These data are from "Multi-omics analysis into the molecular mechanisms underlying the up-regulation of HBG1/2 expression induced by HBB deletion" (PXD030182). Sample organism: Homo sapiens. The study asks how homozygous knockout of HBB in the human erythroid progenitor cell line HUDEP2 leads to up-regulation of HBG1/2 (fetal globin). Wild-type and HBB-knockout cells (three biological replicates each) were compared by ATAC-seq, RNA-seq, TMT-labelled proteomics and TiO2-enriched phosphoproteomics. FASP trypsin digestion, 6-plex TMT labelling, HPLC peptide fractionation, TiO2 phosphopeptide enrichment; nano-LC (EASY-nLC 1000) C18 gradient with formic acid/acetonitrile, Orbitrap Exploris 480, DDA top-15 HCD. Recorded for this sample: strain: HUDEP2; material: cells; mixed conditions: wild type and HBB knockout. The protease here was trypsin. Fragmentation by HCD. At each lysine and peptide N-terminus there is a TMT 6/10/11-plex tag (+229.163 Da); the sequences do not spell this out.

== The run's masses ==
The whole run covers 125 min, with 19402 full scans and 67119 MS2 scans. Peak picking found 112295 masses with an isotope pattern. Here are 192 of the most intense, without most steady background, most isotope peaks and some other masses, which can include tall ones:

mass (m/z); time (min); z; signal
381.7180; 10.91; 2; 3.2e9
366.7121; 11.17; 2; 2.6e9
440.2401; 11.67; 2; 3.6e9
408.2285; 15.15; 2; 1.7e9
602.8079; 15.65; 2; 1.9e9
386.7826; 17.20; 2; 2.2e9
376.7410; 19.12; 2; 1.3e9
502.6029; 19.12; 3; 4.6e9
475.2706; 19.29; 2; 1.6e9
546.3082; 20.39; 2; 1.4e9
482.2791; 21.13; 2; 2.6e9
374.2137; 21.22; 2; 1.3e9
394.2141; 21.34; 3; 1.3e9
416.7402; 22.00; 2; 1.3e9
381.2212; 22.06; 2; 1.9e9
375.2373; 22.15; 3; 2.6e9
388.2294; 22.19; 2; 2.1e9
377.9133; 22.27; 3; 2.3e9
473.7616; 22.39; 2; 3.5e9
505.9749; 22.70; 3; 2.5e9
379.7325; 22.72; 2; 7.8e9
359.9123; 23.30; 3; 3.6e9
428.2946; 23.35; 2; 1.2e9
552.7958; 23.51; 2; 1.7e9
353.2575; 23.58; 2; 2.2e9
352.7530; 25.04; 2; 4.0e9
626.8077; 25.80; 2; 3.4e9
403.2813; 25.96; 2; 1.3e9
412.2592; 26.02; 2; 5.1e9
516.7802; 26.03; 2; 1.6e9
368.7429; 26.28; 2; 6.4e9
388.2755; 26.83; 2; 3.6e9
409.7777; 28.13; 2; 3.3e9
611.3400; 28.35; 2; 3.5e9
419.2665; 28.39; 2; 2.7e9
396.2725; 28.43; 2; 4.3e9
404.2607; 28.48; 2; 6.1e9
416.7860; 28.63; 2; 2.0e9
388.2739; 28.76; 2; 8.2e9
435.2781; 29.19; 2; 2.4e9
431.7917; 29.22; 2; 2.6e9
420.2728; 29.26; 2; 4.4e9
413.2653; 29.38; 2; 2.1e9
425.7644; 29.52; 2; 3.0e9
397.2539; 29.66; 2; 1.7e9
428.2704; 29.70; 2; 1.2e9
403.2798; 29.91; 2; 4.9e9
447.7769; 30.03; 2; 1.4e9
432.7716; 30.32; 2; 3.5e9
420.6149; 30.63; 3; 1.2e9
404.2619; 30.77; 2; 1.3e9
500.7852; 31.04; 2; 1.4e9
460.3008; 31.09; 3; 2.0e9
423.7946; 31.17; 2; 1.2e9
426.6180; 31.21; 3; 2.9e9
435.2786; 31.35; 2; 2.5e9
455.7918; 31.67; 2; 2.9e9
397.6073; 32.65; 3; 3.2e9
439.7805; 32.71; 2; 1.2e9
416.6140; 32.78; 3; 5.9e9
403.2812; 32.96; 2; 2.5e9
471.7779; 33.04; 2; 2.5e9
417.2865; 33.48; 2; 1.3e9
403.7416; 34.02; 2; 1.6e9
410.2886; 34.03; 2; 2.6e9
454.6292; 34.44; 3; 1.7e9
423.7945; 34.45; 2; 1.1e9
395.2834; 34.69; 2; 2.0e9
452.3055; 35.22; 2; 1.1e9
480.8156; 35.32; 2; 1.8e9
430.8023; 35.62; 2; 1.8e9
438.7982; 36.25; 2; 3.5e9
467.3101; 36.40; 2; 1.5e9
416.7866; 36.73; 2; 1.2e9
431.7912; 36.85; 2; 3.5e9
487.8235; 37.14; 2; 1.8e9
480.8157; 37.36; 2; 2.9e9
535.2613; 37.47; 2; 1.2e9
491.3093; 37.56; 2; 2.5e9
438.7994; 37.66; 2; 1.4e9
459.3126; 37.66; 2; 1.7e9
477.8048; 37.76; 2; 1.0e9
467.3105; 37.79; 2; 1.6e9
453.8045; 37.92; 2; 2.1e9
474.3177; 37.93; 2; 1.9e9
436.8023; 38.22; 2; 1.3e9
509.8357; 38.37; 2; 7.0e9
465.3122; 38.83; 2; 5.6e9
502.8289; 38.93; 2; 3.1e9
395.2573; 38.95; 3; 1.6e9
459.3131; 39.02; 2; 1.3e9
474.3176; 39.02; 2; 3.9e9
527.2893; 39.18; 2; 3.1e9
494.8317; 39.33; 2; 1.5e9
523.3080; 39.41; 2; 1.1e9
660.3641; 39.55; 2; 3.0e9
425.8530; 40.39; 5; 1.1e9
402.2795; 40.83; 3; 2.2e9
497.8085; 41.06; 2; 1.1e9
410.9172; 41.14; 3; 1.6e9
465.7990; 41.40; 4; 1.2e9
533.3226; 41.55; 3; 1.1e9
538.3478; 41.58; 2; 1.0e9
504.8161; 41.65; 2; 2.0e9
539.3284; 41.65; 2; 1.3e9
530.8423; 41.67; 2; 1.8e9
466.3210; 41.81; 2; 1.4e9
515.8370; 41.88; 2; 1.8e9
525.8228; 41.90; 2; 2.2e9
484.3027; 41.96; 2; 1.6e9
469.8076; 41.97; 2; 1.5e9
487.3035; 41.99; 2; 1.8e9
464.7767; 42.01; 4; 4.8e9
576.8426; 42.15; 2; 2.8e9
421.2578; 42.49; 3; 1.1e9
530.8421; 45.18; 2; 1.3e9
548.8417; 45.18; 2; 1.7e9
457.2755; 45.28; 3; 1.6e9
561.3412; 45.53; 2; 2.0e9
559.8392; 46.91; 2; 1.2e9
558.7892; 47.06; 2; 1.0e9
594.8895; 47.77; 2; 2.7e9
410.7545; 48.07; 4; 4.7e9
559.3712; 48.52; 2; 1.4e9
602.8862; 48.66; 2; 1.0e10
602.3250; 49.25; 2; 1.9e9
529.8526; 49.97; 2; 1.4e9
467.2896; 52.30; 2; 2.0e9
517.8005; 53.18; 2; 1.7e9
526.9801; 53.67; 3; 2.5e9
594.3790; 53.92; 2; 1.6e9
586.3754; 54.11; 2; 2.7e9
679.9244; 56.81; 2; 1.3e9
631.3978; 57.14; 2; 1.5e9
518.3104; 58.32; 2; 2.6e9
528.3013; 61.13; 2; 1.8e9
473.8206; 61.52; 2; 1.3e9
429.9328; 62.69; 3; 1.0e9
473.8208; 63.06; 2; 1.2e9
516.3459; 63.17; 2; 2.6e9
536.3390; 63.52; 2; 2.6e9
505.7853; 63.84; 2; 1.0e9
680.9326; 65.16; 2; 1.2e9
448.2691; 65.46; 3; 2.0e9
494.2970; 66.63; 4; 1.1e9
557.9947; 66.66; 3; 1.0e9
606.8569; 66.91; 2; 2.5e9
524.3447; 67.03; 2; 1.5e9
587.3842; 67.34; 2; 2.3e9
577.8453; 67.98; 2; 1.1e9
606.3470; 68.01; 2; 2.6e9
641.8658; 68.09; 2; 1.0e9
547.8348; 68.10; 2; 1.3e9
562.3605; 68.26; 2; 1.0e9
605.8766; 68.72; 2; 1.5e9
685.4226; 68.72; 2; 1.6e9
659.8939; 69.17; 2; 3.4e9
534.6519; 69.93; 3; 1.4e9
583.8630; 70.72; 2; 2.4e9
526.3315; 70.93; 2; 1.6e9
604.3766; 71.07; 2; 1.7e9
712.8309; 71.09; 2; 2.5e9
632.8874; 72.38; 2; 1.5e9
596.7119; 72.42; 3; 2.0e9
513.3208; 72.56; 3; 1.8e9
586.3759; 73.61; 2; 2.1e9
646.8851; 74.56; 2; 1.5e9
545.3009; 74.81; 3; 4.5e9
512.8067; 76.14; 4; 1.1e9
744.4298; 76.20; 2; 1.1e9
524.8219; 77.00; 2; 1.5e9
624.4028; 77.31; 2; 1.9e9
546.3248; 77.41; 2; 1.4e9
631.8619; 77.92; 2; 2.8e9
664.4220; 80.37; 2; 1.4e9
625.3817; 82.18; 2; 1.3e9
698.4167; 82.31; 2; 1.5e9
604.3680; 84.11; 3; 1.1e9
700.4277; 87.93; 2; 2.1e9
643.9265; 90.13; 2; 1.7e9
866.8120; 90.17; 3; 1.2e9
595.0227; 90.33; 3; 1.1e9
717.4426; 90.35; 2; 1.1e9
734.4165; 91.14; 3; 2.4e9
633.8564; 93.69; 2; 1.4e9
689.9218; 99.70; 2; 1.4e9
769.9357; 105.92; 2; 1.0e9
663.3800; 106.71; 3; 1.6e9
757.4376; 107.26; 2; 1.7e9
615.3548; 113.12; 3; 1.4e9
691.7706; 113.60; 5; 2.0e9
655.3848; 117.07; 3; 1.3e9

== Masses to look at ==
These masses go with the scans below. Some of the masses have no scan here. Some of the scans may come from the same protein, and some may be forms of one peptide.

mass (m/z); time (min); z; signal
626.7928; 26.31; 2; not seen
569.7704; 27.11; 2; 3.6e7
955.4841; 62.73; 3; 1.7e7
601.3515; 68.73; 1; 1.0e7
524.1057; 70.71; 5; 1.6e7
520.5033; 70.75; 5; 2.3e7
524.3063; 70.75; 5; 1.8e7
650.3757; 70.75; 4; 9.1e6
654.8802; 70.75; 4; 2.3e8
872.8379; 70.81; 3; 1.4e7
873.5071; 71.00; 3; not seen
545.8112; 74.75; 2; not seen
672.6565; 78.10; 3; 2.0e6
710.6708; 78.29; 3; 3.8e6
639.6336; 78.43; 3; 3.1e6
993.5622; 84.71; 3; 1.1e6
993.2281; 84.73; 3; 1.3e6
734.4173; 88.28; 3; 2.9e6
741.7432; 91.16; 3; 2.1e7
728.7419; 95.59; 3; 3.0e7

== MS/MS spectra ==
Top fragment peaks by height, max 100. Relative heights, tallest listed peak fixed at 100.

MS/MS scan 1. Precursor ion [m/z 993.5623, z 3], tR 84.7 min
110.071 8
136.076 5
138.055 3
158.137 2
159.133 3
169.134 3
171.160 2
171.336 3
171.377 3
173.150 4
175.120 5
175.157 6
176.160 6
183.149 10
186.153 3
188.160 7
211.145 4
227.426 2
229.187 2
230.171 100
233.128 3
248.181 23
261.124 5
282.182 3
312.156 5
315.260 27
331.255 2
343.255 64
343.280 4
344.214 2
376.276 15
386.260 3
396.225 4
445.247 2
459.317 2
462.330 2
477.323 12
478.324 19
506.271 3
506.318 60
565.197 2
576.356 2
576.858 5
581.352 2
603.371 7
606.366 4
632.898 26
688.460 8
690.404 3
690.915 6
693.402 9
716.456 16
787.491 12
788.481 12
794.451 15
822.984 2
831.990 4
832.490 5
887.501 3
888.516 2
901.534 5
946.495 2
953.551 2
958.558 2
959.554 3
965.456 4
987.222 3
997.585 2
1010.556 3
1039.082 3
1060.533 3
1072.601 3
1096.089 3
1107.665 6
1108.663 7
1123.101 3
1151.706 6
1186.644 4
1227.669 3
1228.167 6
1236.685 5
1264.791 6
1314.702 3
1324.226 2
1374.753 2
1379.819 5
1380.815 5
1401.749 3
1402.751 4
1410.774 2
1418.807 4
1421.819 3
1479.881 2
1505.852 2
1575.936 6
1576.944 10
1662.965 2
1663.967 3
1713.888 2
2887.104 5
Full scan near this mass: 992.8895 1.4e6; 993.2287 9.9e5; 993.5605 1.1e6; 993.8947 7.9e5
Peak assignments: y1+ +K (376.276) | y2+ +T (477.323) | y3+ +E (606.366) | y4+ +S (693.402) | y5+ +T (794.451) | y6+ +K (1151.706) | y6++ (576.356) | y7+ +I (1264.791) | y7++ (632.898) | y8+ +D (1379.819) | y10+ +PV (1575.936) | y11+ +S (1662.965) | y11++ (831.990) | b1+ +L (343.255) | b2+ +Y (506.318) | b3+ +P (603.371) | b4+ +I (716.456) | b5+ +A (787.491) | b6+ +N (901.534) | b7+ +G (958.558) | b8+ +N (1072.601) | b9+ +N (1186.644) | b10+ +Q (1314.702) | y2-H2O+ (459.317) | y11-H2O++ (822.984) | y12-NH3++ (887.501) | y19-NH3++ (1227.669) | a1+ (315.260) | a2+ (478.324) | a4+ (688.460) | parent-NH3+++ (987.222) | int PI-CO (183.149) | int PI (211.145) | int YP-CO (233.128) | int YP (261.124) | int PIA (282.182) | int PVD (312.156) | int PIAN (396.225) | int YPIA (445.247) | Y immonium (136.076) | tag ion (230.171) | y6++ 13C (576.858) | y11++ 13C (832.490) | b7+ 13C (959.554) | y19-NH3++ 13C (1228.167) | y8+ 13C (1380.815) | y10+ 13C (1576.944) | y11+ 13C (1663.967)
Best hit: LYPIANGNNQSPVDIKTSETK picked at isotope +2
Confidence: 0.98

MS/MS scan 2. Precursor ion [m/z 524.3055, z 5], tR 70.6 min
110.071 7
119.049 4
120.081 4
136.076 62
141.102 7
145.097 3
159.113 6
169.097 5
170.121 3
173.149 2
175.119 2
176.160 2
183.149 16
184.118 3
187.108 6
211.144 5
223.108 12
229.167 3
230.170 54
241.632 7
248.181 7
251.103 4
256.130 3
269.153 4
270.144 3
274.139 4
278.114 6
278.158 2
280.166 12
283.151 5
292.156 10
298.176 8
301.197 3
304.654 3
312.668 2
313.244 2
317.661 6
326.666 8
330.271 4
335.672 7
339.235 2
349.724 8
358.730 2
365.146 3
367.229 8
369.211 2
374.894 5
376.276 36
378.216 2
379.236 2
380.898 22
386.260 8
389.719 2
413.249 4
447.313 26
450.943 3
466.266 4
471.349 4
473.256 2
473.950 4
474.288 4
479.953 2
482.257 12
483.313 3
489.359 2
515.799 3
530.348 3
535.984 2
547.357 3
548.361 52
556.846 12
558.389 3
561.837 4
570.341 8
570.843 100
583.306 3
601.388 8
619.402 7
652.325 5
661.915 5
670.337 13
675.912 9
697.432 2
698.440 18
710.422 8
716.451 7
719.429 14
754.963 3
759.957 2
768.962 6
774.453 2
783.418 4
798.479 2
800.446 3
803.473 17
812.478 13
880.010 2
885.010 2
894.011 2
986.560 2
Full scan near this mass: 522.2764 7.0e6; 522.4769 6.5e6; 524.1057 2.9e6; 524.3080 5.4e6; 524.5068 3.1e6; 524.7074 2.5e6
Peak assignments: y1+ +K (376.276) | y2+ +A (447.313) | y3+ +T (548.361) | y4+ +A (619.402) | y5+ +P (716.451) | y5++ (358.730) | b1+ +H (367.229) | b1++ (184.118) | b2+ +D (482.257) | b2++ (241.632) | b3+ +T (583.306) | b3++ (292.156) | b4+ +S (670.337) | b4++ (335.672) | b5+ +L (783.418) | b6++ +K (570.843) | b6+++ (380.898) | b7+++ +P (413.249) | b8++ +I (675.912) | b8+++ (450.943) | b9++ +S (719.429) | b9+++ (479.953) | b10++ +V (768.962) | b11++ +S (812.478) | b12++ +Y (894.011) | y3-H2O+ (530.348) | y4-H2O+ (601.388) | y4-H2O++ (301.197) | y5-H2O+ (698.440) | y5-H2O++ (349.724) | b3-H2O++ (283.151) | b4-H2O+ (652.325) | b4-H2O++ (326.666) | b6-H2O++ (561.837) | b9-H2O++ (710.422) | b10-H2O++ (759.957) | b11-H2O++ (803.473) | b12-H2O++ (885.010) | a1+ (339.235) | int PA-CO (141.102) | int SV-CO (159.113) | int PA (169.097) | int PI-CO (183.149) | int SV (187.108) | int PI (211.144) | int SY-CO (223.108) | int SY (251.103) | int SVS-H2O (256.130) | int PAT (270.144) | int SVS (274.139) | int YN (278.114) | int PIS-H2O (280.166) | int PIS (298.176) | int SYN (365.146) | int LK (471.349) | H immonium (110.071) | Y immonium (136.076) | tag ion (230.170)
Best hit: HDTSLKPISVSYNPATAK picked at isotope +1
Confidence: 0.95

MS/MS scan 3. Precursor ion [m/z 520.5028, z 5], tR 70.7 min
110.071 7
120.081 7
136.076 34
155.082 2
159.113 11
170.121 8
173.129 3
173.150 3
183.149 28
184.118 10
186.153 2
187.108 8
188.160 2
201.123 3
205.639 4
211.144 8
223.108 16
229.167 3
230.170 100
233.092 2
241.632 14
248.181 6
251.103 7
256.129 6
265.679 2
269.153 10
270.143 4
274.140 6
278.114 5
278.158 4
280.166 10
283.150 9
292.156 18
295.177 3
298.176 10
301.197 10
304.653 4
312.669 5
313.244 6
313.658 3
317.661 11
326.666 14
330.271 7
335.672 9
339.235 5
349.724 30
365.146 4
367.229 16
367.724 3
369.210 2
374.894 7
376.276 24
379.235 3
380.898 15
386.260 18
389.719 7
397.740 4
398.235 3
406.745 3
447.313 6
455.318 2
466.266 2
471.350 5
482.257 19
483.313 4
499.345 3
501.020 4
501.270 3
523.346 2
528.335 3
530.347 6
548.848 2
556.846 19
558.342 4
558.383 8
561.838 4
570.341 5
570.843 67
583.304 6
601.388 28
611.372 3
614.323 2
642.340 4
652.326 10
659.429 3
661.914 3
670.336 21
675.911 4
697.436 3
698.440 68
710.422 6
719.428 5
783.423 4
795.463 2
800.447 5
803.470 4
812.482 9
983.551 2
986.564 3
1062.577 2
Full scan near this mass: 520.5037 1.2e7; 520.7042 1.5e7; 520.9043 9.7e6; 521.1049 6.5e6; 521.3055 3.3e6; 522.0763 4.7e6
Peak assignments: y1+ +K (376.276) | y2+ +A (447.313) | y3+ +T(-h2o) (530.347) | y3++ (265.679) | y4+ +A (601.388) | y4++ (301.197) | y5+ +P (698.440) | y5++ (349.724) | y6+ +N (812.482) | y6++ (406.745) | y8+ +SY (1062.577) | b1+ +H (367.229) | b1++ (184.118) | b2+ +D (482.257) | b2++ (241.632) | b3+ +T (583.304) | b3++ (292.156) | b4+ +S (670.336) | b4++ (335.672) | b5+ +L (783.423) | b6++ +K (570.843) | b6+++ (380.898) | b8++ +PI (675.911) | b9++ +S (719.428) | y6-NH3+ (795.463) | y6-H2O++ (397.740) | y6-NH3++ (398.235) | b3-H2O++ (283.150) | b4-H2O+ (652.326) | b4-H2O++ (326.666) | b6-H2O++ (561.838) | b9-H2O++ (710.422) | b11-H2O++ (803.470) | a1+ (339.235) | a4+ (642.340) | int AT(-h2o) (155.082) | int SV-CO (159.113) | int SL-CO (173.129) | int PI-CO (183.149) | int SV (187.108) | int SL (201.123) | int PI (211.144) | int SY-CO (223.108) | int SY-H2O (233.092) | int SY (251.103) | int SVS-H2O (256.129) | int SVS (274.140) | int YN (278.114) | int PIS-H2O (280.166) | int PIS (298.176) | int SYN (365.146) | int KP (455.318) | int LK (471.350) | int SLK (558.383) | int TSLK (659.429) | H immonium (110.071) | Y immonium (136.076) | tag ion (230.170)
Best hit: HDTSLKPISVSYNPAT(-h2o)AK
Confidence: 0.90

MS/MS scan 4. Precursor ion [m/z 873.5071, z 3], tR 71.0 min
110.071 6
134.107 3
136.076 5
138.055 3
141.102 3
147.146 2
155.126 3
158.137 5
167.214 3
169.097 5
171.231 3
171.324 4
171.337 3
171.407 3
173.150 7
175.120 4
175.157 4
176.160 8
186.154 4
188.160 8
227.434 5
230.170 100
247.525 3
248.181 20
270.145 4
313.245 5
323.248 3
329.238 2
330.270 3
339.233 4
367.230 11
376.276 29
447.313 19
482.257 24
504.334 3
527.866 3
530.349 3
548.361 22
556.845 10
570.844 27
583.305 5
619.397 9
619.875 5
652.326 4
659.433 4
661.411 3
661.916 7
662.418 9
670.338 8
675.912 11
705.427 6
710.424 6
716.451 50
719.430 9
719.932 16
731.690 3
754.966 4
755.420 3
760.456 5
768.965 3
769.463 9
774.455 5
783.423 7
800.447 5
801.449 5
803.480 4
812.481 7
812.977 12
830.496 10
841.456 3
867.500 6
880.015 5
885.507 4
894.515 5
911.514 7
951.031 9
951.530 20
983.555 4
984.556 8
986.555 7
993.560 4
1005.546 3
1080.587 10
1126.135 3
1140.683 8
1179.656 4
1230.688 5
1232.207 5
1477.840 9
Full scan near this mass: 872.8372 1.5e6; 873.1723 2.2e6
Peak assignments: y1+ +K (376.276) | y2+ +A (447.313) | y3+ +T (548.361) | y4+ +A (619.397) | y5+ +P (716.451) | y6+ +N (830.496) | y7+ +Y (993.560) | y8+ +S (1080.587) | y9+ +V (1179.656) | b1+ +H (367.230) | b2+ +D (482.257) | b3+ +T (583.305) | b4+ +S (670.338) | b5+ +L (783.423) | b6+ +K (1140.683) | b6++ (570.844) | b8++ +PI (675.912) | b9++ +S (719.430) | b10++ +V (768.965) | b11++ +S (812.481) | b13++ +YN (951.031) | y3-H2O+ (530.349) | b4-H2O+ (652.326) | b9-H2O++ (710.424) | b10-NH3++ (760.456) | b11-H2O++ (803.480) | a1+ (339.233) | int PA-CO (141.102) | int PA (169.097) | int PAT (270.145) | int TSLK (659.433) | H immonium (110.071) | Y immonium (136.076) | tag ion (230.170) | b9++ 13C (719.932) | b10++ 13C (769.463) | b11++ 13C (812.977) | b13++ 13C (951.530)
Best hit: HDTSLKPISVSYNPATAK picked at isotope +2
Confidence: 0.99

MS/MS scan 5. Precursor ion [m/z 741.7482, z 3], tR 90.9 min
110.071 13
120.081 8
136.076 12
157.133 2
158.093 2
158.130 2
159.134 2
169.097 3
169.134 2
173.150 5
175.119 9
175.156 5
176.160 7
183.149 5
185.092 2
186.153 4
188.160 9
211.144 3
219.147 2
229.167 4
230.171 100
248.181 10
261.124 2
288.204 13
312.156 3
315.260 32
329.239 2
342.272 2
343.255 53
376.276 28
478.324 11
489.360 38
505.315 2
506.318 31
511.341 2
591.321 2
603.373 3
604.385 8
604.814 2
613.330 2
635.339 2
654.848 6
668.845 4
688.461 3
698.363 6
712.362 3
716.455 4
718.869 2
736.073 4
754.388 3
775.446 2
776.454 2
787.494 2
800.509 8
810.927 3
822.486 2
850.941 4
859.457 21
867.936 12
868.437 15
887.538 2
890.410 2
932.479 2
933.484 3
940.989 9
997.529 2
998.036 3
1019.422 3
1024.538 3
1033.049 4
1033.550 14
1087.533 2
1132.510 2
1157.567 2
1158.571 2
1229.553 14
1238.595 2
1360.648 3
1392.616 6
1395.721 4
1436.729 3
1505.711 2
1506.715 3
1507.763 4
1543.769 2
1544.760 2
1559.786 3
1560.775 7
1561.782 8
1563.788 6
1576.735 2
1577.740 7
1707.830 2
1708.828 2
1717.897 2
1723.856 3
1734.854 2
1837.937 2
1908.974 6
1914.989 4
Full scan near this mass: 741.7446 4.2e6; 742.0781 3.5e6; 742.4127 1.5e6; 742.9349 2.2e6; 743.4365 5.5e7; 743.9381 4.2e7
Peak assignments: nothing assigned
Best hit: none found

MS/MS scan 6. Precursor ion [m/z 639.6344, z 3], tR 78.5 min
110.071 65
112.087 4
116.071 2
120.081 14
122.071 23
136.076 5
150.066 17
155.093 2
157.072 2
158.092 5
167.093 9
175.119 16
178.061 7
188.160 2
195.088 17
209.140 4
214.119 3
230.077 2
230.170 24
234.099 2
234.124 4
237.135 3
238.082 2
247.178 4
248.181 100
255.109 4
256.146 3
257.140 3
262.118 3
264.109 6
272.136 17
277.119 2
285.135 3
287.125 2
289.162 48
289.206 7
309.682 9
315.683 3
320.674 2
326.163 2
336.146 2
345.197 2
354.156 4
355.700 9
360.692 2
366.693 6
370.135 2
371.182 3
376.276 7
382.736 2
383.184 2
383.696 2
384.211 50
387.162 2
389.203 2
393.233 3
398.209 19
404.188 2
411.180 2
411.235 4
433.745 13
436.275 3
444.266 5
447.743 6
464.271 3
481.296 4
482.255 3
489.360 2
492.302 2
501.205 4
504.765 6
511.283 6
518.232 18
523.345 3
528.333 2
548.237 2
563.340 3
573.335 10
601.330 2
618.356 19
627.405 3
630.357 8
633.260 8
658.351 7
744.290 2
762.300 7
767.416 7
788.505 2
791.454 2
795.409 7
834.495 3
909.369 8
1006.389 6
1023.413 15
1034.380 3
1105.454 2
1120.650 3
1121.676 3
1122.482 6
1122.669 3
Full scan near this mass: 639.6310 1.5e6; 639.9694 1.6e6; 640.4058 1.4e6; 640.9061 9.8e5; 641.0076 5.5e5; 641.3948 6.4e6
Peak assignments: y1+ +R (175.119) | y2+ +N (289.162) | y3+ +D (404.188) | y4+ +N (518.232) | y5+ +D (633.260) | y6+ +E (762.300) | y7+ +F (909.369) | y8+ +N (1023.413) | y9+ +V (1122.482) | b3+ +GHS (511.283) | b3++ (256.146) | b4+ +F (658.351) | b5+ +H (795.409) | b5++ (398.209) | b6++ +V (447.743) | b7++ +N (504.765) | y1-NH3+ (158.092) | y2-NH3+ (272.136) | y3-NH3+ (387.162) | y4-NH3+ (501.205) | y6-H2O+ (744.290) | y8-NH3+ (1006.389) | y9-NH3+ (1105.454) | b4-H2O++ (320.674) | b5-H2O++ (389.203) | a4+ (630.357) | a5+ (767.416) | H immonium (110.071) | R-NH3 immonium (112.087) | F immonium (120.081) | tag ion (230.170)
Best hit: GHSFHVNFEDNDNR
Confidence: 0.99

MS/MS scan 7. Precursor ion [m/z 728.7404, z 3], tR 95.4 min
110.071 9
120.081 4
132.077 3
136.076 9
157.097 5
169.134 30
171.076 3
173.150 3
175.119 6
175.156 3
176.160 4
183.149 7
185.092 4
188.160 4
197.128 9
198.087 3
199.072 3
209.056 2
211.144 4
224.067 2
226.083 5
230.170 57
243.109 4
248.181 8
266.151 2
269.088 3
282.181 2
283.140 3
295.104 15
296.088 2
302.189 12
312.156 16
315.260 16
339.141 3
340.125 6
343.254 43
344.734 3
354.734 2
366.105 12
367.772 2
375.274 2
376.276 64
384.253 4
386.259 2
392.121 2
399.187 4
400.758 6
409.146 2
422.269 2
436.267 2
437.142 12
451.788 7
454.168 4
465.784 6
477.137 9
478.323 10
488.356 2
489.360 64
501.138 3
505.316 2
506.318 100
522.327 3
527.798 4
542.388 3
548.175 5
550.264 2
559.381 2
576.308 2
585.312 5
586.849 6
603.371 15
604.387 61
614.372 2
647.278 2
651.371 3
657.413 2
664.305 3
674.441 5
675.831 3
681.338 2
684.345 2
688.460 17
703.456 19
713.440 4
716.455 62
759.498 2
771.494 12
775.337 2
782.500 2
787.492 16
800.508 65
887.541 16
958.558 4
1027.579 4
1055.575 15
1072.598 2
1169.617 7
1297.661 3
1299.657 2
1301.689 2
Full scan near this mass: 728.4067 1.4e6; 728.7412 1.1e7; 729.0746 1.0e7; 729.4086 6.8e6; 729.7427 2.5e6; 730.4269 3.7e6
Peak assignments: y1+ +K (376.276) | y2+ +I (489.360) | y3+ +D (604.387) | y4+ +V (703.456) | y5+ +P (800.508) | y5++ (400.758) | y6+ +S (887.541) | b1+ +L (343.254) | b2+ +Y (506.318) | b3+ +P (603.371) | b4+ +I (716.455) | b5+ +A (787.492) | b7+ +NG (958.558) | b8+ +N(-nh3) (1055.575) | b9+ +N (1169.617) | y5-H2O+ (782.500) | a1+ (315.260) | a2+ (478.323) | a4+ (688.460) | a5+ (759.498) | a8+ (1027.579) | int SP-CO (157.097) | int PV-CO (169.134) | int PI-CO (183.149) | int SP (185.092) | int PV (197.128) | int PI (211.144) | int NQ (243.109) | int NGN(-nh3) (269.088) | int PIA (282.181) | int PVD (312.156) | int N(-nh3)NQ (340.125) | int SPVD (399.187) | int PIANGN(-nh3) (550.264) | Y immonium (136.076) | tag ion (230.170)
Best hit: LYPIANGN(-nh3)NQSPVDIK
Confidence: 0.50
Next best: LYPIANGNN(-nh3)QSPVDIK [0.20]; another sequence or form [0.30]

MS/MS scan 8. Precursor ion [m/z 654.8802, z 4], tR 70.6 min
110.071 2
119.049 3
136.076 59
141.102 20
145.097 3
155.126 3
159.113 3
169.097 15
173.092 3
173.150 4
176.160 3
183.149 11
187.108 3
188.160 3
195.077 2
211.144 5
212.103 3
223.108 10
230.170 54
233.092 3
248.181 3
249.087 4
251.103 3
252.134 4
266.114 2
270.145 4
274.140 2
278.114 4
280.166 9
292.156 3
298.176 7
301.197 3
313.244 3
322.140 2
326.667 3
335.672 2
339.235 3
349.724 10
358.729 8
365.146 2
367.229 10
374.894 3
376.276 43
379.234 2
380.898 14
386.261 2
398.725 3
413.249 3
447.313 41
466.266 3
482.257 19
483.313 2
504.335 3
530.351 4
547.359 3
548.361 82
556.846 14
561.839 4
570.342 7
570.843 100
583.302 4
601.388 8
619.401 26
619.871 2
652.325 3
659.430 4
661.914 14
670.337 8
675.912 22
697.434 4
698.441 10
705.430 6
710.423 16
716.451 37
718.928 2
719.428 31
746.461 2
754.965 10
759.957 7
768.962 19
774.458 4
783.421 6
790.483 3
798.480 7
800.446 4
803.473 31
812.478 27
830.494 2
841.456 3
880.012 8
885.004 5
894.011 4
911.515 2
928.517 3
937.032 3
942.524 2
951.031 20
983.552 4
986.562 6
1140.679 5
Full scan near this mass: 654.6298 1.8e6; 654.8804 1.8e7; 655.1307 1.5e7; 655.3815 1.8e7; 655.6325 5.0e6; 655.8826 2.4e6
Relative to scan 3, this peptide measures about 18.01 Da heavier. Shared peaks include that scan's b4++, b5+, b6++, b6+++, b8++, b9++, y1+ and y2+. Shifted by that mass, divided by the ion's charge: scan 3's y3+ to 548.361, y4+ to 619.401, y5+ to 716.451, y5++ to 358.729, y6+ to 830.494.
Peak assignments: y1+ +K (376.276) | y2+ +A (447.313) | y3+ +T (548.361) | y4+ +A (619.401) | y5+ +P (716.451) | y5++ (358.729) | y6+ +N (830.494) | b1+ +H (367.229) | b2+ +D (482.257) | b3+ +T (583.302) | b3++ (292.156) | b4+ +S (670.337) | b4++ (335.672) | b5+ +L (783.421) | b6+ +K (1140.679) | b6++ (570.843) | b6+++ (380.898) | b7+++ +P (413.249) | b8++ +I (675.912) | b9++ +S (719.428) | b10++ +V (768.962) | b11++ +S (812.478) | b12++ +Y (894.011) | b13++ +N (951.031) | y3-H2O+ (530.351) | y4-H2O+ (601.388) | y4-H2O++ (301.197) | y5-H2O+ (698.441) | y5-H2O++ (349.724) | b4-H2O+ (652.325) | b4-H2O++ (326.667) | b6-H2O++ (561.839) | b9-H2O++ (710.423) | b10-H2O++ (759.957) | b11-H2O++ (803.473) | b12-H2O++ (885.004) | b13-NH3++ (942.524) | a1+ (339.235) | int PA-CO (141.102) | int AT-CO (145.097) | int SV-CO (159.113) | int PA (169.097) | int AT (173.092) | int PI-CO (183.149) | int SV (187.108) | int PI (211.144) | int NP (212.103) | int SY-CO (223.108) | int SY-H2O (233.092) | int SY (251.103) | int PAT-H2O (252.134) | int PAT (270.145) | int SVS (274.140) | int YN (278.114) | int PIS-H2O (280.166) | int PIS (298.176) | int SYN (365.146) | int TSLK (659.430) | H immonium (110.071) | Y immonium (136.076) | tag ion (230.170)
Best hit: HDTSLKPISVSYNPATAK
Confidence: 0.99

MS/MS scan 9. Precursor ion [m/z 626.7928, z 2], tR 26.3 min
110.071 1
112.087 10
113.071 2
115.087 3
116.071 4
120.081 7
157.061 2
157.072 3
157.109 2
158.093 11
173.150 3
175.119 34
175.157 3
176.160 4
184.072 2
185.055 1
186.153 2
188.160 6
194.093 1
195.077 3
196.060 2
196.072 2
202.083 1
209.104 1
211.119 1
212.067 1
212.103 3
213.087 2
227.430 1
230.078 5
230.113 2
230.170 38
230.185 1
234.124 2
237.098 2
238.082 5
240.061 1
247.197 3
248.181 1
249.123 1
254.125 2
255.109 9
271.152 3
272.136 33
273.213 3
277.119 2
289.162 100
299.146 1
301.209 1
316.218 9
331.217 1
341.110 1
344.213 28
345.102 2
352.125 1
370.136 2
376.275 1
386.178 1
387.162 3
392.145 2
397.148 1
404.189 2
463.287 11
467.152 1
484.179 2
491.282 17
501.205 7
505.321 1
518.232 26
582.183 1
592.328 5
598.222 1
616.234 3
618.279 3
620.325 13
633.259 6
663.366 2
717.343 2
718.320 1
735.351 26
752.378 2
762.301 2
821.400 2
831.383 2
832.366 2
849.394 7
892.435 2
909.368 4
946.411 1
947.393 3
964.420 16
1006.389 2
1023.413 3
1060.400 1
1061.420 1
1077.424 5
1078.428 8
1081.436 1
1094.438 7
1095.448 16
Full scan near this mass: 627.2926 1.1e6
Relative to scan 6, this peptide measures about 664.31 Da lighter. The peaks in common include scan 6's y1+, y2+, y3+, y4+, y5+, y6+ and y7+.
Peak assignments: y1+ +R (175.119) | y2+ +N (289.162) | y3+ +D (404.189) | y4+ +N (518.232) | y5+ +D (633.259) | y6+ +E (762.301) | y7+ +F (909.368) | b1+ +N (344.213) | b2+ +F (491.282) | b3+ +E (620.325) | b4+ +D (735.351) | b5+ +N (849.394) | b6+ +D (964.420) | y1-H2O+ (157.109) | y1-NH3+ (158.093) | y2-H2O+ (271.152) | y2-NH3+ (272.136) | y3-H2O+ (386.178) | y3-NH3+ (387.162) | y4-NH3+ (501.205) | y5-NH3+ (616.234) | b4-H2O+ (717.343) | b4-NH3+ (718.320) | b5-H2O+ (831.383) | b5-NH3+ (832.366) | b6-H2O+ (946.411) | b6-NH3+ (947.393) | a1+ (316.218) | a2+ (463.287) | a3+ (592.328) | a5+ (821.400) | parent-NH3++ (618.279) | int DN-CO (202.083) | int DN (230.078) | int FE-CO (249.123) | int FE (277.119) | int DND (345.102) | int FED (392.145) | R-NH3 immonium (112.087) | F immonium (120.081) | tag ion (230.170)
Best hit: NFEDNDNR
Confidence: 0.99

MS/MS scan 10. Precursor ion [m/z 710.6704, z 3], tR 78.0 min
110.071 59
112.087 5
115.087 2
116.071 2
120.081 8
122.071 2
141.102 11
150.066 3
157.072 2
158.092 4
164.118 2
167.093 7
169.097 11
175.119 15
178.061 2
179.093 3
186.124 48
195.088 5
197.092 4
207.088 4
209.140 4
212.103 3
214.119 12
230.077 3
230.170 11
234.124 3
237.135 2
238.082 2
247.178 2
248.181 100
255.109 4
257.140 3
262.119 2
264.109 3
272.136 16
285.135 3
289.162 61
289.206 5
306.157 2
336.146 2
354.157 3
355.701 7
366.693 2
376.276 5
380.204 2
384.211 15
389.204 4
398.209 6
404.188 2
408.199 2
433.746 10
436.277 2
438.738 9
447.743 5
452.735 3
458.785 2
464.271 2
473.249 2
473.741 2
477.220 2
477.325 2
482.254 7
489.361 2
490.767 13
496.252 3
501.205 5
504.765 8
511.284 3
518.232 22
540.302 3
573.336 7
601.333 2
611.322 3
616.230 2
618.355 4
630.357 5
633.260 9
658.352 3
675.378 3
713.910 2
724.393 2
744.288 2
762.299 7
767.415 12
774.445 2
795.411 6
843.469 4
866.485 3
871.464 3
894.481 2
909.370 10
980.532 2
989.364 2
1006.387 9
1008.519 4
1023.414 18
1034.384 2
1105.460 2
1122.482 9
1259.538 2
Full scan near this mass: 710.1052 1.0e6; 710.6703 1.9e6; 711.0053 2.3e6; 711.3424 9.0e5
Compared with scan 6, this peptide measures about 213.11 Da heavier. Shared peaks include that scan's y2+, y3+, y4+, y5+, y6+, y7+, y8+ and y9+. Shifted by that mass, divided by the ion's charge: that scan's b3+ to 724.393 (b5+ here), b4+ to 871.464 (b6+ here), b5+ to 1008.519 (b7+ here), b5++ to 504.765 (b7++ here), b7++ to 611.322 (b9++ here).
Peak assignments: y1+ +R (175.119) | y2+ +N (289.162) | y3+ +D (404.188) | y4+ +N (518.232) | y5+ +D (633.260) | y6+ +E (762.299) | y7+ +F (909.370) | y8+ +N (1023.414) | y9+ +V (1122.482) | y10+ +H (1259.538) | b5+ (724.393) | b6+ +F (871.464) | b7+ +H (1008.519) | b7++ (504.765) | b9++ +VN (611.322) | y1-NH3+ (158.092) | y2-NH3+ (272.136) | y4-NH3+ (501.205) | y5-NH3+ (616.230) | y6-H2O+ (744.288) | y8-NH3+ (1006.387) | y9-NH3+ (1105.460) | b7-NH3++ (496.252) | a6+ (843.469) | a7+ (980.532) | H immonium (110.071) | R-NH3 immonium (112.087) | F immonium (120.081) | tag ion (230.170)
Best hit: NVGHSFHVNFEDNDNR
Confidence: 0.99

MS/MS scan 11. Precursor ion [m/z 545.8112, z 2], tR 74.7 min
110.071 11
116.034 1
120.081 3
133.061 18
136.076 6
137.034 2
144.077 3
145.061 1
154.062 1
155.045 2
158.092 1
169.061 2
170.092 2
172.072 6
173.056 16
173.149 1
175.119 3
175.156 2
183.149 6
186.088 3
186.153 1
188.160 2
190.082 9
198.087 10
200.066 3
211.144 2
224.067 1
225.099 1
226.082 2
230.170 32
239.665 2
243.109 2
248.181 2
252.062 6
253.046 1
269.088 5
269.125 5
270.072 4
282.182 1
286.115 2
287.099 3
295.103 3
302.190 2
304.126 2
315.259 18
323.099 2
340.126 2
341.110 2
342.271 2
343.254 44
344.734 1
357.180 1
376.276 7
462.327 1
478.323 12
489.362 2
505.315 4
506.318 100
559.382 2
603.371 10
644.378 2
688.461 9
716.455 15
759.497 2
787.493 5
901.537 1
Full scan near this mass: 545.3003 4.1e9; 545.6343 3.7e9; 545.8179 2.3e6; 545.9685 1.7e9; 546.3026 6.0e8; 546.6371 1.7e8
Peak assignments: y1+ +N (133.061) | y2+ +G (190.082) | y3+ +N (304.126) | b1+ +L (343.254) | b2+ +Y (506.318) | b3+ +P (603.371) | b4+ +I (716.455) | b5+ +A (787.493) | b6+ +N (901.537) | y1-NH3+ (116.034) | y2-H2O+ (172.072) | y2-NH3+ (173.056) | y3-H2O+ (286.115) | y3-NH3+ (287.099) | a1+ (315.259) | a2+ (478.323) | a4+ (688.461) | a5+ (759.497) | int AN-CO (158.092) | int PI-CO (183.149) | int AN (186.088) | int PI (211.144) | int ANG (243.109) | int PIA (282.182) | Y immonium (136.076) | tag ion (230.170)
Best hit: LYPIANGN
Confidence: 0.99

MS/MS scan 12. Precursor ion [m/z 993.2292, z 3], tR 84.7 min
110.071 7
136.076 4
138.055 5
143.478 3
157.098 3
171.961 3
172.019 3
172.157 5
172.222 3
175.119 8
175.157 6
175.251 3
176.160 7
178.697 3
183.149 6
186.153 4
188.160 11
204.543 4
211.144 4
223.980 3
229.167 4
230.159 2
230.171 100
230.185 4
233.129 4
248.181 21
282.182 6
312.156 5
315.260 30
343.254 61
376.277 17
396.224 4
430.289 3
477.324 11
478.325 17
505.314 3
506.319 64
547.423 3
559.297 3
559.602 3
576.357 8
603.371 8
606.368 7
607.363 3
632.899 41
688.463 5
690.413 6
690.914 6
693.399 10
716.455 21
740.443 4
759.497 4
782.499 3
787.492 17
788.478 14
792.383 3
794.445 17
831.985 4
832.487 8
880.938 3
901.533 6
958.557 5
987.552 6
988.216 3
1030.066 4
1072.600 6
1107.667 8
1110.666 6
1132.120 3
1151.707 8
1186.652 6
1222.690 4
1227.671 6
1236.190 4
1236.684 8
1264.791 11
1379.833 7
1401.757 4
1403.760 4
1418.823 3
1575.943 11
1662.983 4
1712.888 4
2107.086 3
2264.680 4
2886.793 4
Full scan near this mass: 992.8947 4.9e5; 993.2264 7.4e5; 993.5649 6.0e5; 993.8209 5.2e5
Peak assignments: y1+ +K (376.277) | y2+ +T (477.324) | y3+ +E (606.368) | y4+ +S (693.399) | y5+ +T (794.445) | y6+ +K (1151.707) | y6++ (576.357) | y7+ +I (1264.791) | y7++ (632.899) | y8++ +D (690.413) | y10+ +PV (1575.943) | y10++ (788.478) | y11+ +S (1662.983) | y11++ (831.985) | y19++ (1236.190) | b1+ +L (343.254) | b2+ +Y (506.319) | b3+ +P (603.371) | b4+ +I (716.455) | b5+ +A (787.492) | b6+ +N (901.533) | b7+ +G (958.557) | b8+ +N (1072.600) | b9+ +N (1186.652) | b14+ (1712.888) | y2-H2O++ (230.159) | y15-NH3++ (1030.066) | y19-NH3++ (1227.671) | a1+ (315.260) | a2+ (478.325) | a4+ (688.463) | a5+ (759.497) | int PI-CO (183.149) | int PI (211.144) | int PIA (282.182) | int PVD (312.156) | int PIAN (396.224) | int PVDIK (782.499) | Y immonium (136.076) | tag ion (230.171) | y8++ 13C (690.914) | y11++ 13C (832.487) | y19++ 13C (1236.684)
Best hit: LYPIANGNNQSPVDIKTSETK picked at isotope +1
Confidence: 0.99

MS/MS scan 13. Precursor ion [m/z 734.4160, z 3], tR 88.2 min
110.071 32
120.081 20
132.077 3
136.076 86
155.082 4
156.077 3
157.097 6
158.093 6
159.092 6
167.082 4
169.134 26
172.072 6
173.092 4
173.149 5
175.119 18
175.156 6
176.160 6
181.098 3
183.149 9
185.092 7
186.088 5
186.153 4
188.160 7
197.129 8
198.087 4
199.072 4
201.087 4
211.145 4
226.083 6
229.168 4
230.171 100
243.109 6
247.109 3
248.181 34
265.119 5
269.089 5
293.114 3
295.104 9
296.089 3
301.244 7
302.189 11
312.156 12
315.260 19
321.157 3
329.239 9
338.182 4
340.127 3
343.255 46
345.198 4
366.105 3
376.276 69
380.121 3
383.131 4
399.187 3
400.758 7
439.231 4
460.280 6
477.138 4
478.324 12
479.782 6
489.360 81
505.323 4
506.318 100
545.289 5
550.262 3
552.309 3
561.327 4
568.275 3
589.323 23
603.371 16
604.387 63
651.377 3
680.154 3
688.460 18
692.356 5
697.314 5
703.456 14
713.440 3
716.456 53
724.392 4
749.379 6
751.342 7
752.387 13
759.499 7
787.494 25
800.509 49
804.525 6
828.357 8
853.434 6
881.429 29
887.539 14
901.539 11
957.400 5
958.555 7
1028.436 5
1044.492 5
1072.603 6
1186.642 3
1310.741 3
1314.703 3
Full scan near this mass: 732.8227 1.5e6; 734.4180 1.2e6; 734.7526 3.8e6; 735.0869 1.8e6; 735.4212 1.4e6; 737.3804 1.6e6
Relative to scan 11, this peptide measures about 1110.62 Da heavier. Recurring here: that scan's b1+, b2+, b3+, b4+, b5+ and b6+.
Peak assignments: y1+ +K (376.276) | y2+ +I (489.360) | y3+ +D (604.387) | y4+ +V (703.456) | y5+ +P (800.509) | y5++ (400.758) | y6+ +S (887.539) | b1+ +L (343.255) | b2+ +Y (506.318) | b3+ +P (603.371) | b4+ +I (716.456) | b5+ +A (787.494) | b6+ +N (901.539) | b7+ +G (958.555) | b8+ +N (1072.603) | b9+ +N (1186.642) | b10+ +Q (1314.703) | a1+ (315.260) | a2+ (478.324) | a4+ (688.460) | a5+ (759.499) | int SP-CO (157.097) | int AN-CO (158.093) | int SP-H2O (167.082) | int PV-CO (169.134) | int NG (172.072) | int PI-CO (183.149) | int SP (185.092) | int AN (186.088) | int PV (197.129) | int PI (211.145) | int NQ (243.109) | int PVD (312.156) | int SPVD (399.187) | Y immonium (136.076) | tag ion (230.171)
Best hit: LYPIANGNNQSPVDIK
Confidence: 0.99
Apparently also in the isolation window: VMEYEYEAEMEETYR (3+, m/z 734.33): y1+ (175.119) | y2+ (338.182) | y3+ (439.231) | b2+ (460.280) | y4+ (568.275) | b3+ (589.323) | y5+ (697.314) | b4+ (752.387) | y6+ (828.357) | b5+ (881.429) | y7+ (957.400) | y8+ (1028.436) | b6+ (1044.492)

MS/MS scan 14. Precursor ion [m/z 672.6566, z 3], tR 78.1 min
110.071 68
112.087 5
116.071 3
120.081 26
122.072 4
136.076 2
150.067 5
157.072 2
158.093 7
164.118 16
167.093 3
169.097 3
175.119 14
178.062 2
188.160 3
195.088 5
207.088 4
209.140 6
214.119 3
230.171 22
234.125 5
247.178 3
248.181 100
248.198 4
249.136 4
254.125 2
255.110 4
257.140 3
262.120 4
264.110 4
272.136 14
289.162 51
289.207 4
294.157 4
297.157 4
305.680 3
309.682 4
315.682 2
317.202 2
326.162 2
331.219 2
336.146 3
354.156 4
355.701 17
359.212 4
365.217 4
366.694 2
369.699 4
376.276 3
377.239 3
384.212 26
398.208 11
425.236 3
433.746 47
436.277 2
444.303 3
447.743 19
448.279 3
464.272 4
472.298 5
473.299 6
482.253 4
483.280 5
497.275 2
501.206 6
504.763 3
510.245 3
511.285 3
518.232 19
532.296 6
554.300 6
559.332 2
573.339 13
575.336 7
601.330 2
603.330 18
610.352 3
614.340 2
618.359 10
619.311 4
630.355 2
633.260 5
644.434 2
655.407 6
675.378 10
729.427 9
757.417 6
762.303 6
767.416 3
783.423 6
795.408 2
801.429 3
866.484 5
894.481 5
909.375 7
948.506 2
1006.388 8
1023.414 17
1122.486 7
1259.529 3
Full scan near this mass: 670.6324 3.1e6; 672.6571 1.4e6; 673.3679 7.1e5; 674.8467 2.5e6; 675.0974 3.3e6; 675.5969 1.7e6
Compared with scan 6, this peptide measures about 99.07 Da heavier. Recurring here: that scan's y1+, y2+, y4+, y5+, y6+, y7+, y8+ and y9+. Shifted by that mass, divided by the ion's charge: scan 6's b3+ to 610.352 (b4+ here), b3++ to 305.680 (b4++ here), b4+ to 757.417 (b5+ here), b5+ to 894.481 (b6+ here), b5++ to 447.743 (b6++ here).
Peak assignments: y1+ +R (175.119) | y2+ +N (289.162) | y4+ +ND (518.232) | y5+ +D (633.260) | y6+ +E (762.303) | y7+ +F (909.375) | y8+ +N (1023.414) | y9+ +V (1122.486) | b4+ (610.352) | b4++ (305.680) | b5+ +F (757.417) | b6+ +H (894.481) | b6++ (447.743) | b7++ +V (497.275) | b8++ +N (554.300) | y1-NH3+ (158.093) | y2-NH3+ (272.136) | y4-NH3+ (501.206) | y8-NH3+ (1006.388) | a5+ (729.427) | a6+ (866.484) | H immonium (110.071) | R-NH3 immonium (112.087) | F immonium (120.081) | tag ion (230.171)
Best hit: VGHSFHVNFEDNDNR
Confidence: 0.99

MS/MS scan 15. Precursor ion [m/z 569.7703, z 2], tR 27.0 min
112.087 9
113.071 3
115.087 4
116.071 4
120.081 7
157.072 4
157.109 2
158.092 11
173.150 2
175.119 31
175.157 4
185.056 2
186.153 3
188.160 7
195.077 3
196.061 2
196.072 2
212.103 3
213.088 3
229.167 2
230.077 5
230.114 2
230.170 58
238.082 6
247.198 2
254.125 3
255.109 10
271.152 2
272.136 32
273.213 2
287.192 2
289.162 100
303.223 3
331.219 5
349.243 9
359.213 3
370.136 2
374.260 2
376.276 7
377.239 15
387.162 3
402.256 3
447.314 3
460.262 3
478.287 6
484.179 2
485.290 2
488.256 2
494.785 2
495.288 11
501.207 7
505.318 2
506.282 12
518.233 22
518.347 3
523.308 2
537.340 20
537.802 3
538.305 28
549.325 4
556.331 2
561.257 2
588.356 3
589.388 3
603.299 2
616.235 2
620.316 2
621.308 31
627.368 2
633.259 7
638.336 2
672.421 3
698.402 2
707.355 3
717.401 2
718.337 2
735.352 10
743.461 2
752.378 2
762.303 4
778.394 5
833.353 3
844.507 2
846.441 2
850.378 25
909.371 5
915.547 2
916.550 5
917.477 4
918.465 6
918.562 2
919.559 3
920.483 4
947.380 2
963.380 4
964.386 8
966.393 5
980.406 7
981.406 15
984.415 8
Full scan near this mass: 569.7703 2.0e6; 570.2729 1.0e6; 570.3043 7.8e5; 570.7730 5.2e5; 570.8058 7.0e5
Relative to scan 9, the neutral mass is about 114.05 Da lighter. The peaks in common include scan 9's y1+, y2+, y4+, y5+ and y6+. Shifted by that mass: scan 9's b2+ to 377.239 (b1+ here), b3+ to 506.282 (b2+ here), b4+ to 621.308 (b3+ here), b5+ to 735.352 (b4+ here), b6+ to 850.378 (b5+ here).
Peak assignments: y1+ +R (175.119) | y2+ +N (289.162) | y4+ +ND (518.233) | y5+ +D (633.259) | y6+ +E (762.303) | b1+ +F (377.239) | b2+ +E (506.282) | b3+ +D (621.308) | b4+ +N (735.352) | b5+ +D (850.378) | y1-H2O+ (157.109) | y1-NH3+ (158.092) | y2-H2O+ (271.152) | y2-NH3+ (272.136) | y3-NH3+ (387.162) | y4-NH3+ (501.207) | y5-NH3+ (616.235) | b3-H2O+ (603.299) | b5-NH3+ (833.353) | a1+ (349.243) | a2+ (478.287) | a4+ (707.355) | parent-NH3++ (561.257) | int DN (230.077) | R-NH3 immonium (112.087) | F immonium (120.081) | tag ion (230.170)
Best hit: FEDNDNR
Confidence: 0.99

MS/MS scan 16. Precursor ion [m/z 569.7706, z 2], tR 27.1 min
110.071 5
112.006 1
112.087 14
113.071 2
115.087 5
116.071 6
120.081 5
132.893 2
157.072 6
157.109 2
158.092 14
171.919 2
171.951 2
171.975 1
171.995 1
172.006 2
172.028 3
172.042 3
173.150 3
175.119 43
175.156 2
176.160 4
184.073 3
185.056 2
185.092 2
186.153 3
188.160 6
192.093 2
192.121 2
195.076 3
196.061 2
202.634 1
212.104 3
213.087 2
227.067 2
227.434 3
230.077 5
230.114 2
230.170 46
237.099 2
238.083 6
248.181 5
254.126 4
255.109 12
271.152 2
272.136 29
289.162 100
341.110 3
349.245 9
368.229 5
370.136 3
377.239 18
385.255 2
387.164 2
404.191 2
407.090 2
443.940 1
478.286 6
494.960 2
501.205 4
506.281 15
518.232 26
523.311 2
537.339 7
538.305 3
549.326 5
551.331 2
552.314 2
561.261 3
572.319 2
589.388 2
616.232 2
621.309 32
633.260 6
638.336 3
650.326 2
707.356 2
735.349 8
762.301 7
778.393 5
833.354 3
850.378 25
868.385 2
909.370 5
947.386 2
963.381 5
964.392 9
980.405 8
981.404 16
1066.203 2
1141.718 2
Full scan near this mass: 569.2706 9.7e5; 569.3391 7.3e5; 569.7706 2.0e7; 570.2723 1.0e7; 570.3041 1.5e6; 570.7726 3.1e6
Same precursor as scan 15 and at about the same time. Shared peaks include scan 15's b3+, b4+, b5+, y1+, y2+, y4+, y5+ and y6+.
Peak assignments: y1+ +R (175.119) | y2+ +N (289.162) | y3+ +D (404.191) | y4+ +N (518.232) | y5+ +D (633.260) | y6+ +E (762.301) | b1+ +F (377.239) | b2+ +E (506.281) | b3+ +D (621.309) | b4+ +N (735.349) | b5+ +D (850.378) | y1-H2O+ (157.109) | y1-NH3+ (158.092) | y2-H2O+ (271.152) | y2-NH3+ (272.136) | y3-NH3+ (387.164) | y4-NH3+ (501.205) | y5-NH3+ (616.232) | b5-NH3+ (833.354) | a1+ (349.245) | a2+ (478.286) | a4+ (707.356) | parent-NH3++ (561.261) | int DN (230.077) | R-NH3 immonium (112.087) | F immonium (120.081) | tag ion (230.170)
Best hit: FEDNDNR
Confidence: 0.99

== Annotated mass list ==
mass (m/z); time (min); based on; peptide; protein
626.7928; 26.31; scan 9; NFEDNDNR; CA1
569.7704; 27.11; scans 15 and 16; FEDNDNR; CA1
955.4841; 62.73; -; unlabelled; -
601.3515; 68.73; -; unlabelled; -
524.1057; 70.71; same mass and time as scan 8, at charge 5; HDTSLKPISVSYNPATAK; CA1
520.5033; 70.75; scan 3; HDTSLKPISVSYNPAT(-h2o)AK; CA1
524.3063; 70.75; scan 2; HDTSLKPISVSYNPATAK picked at isotope +1; CA1
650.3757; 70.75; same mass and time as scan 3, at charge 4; HDTSLKPISVSYNPAT(-h2o)AK; CA1
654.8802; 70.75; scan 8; HDTSLKPISVSYNPATAK; CA1
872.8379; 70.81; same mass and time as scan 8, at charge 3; HDTSLKPISVSYNPATAK; CA1
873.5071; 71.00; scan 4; HDTSLKPISVSYNPATAK picked at isotope +2; CA1
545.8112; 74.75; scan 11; LYPIANGN; CA1
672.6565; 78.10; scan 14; VGHSFHVNFEDNDNR; CA1
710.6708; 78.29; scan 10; NVGHSFHVNFEDNDNR; CA1
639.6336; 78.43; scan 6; GHSFHVNFEDNDNR; CA1
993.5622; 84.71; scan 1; LYPIANGNNQSPVDIKTSETK picked at isotope +2; CA1
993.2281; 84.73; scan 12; LYPIANGNNQSPVDIKTSETK picked at isotope +1; CA1
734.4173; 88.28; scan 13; LYPIANGNNQSPVDIK; CA1
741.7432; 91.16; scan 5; unlabelled; -
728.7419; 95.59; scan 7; LYPIANGN(-nh3)NQSPVDIK (uncertain); CA1, if the peptide is right

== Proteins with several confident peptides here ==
- Scans 1, 2, 3, 4, 6, 8, 9, 10, 11, 12, 13, 14, 15 and 16: 9 peptides of Carbonic anhydrase 1 (CA1, P00915). These scans cover residues 20-58 and 62-77 of its 261 residues. Scan 7 may belong here too.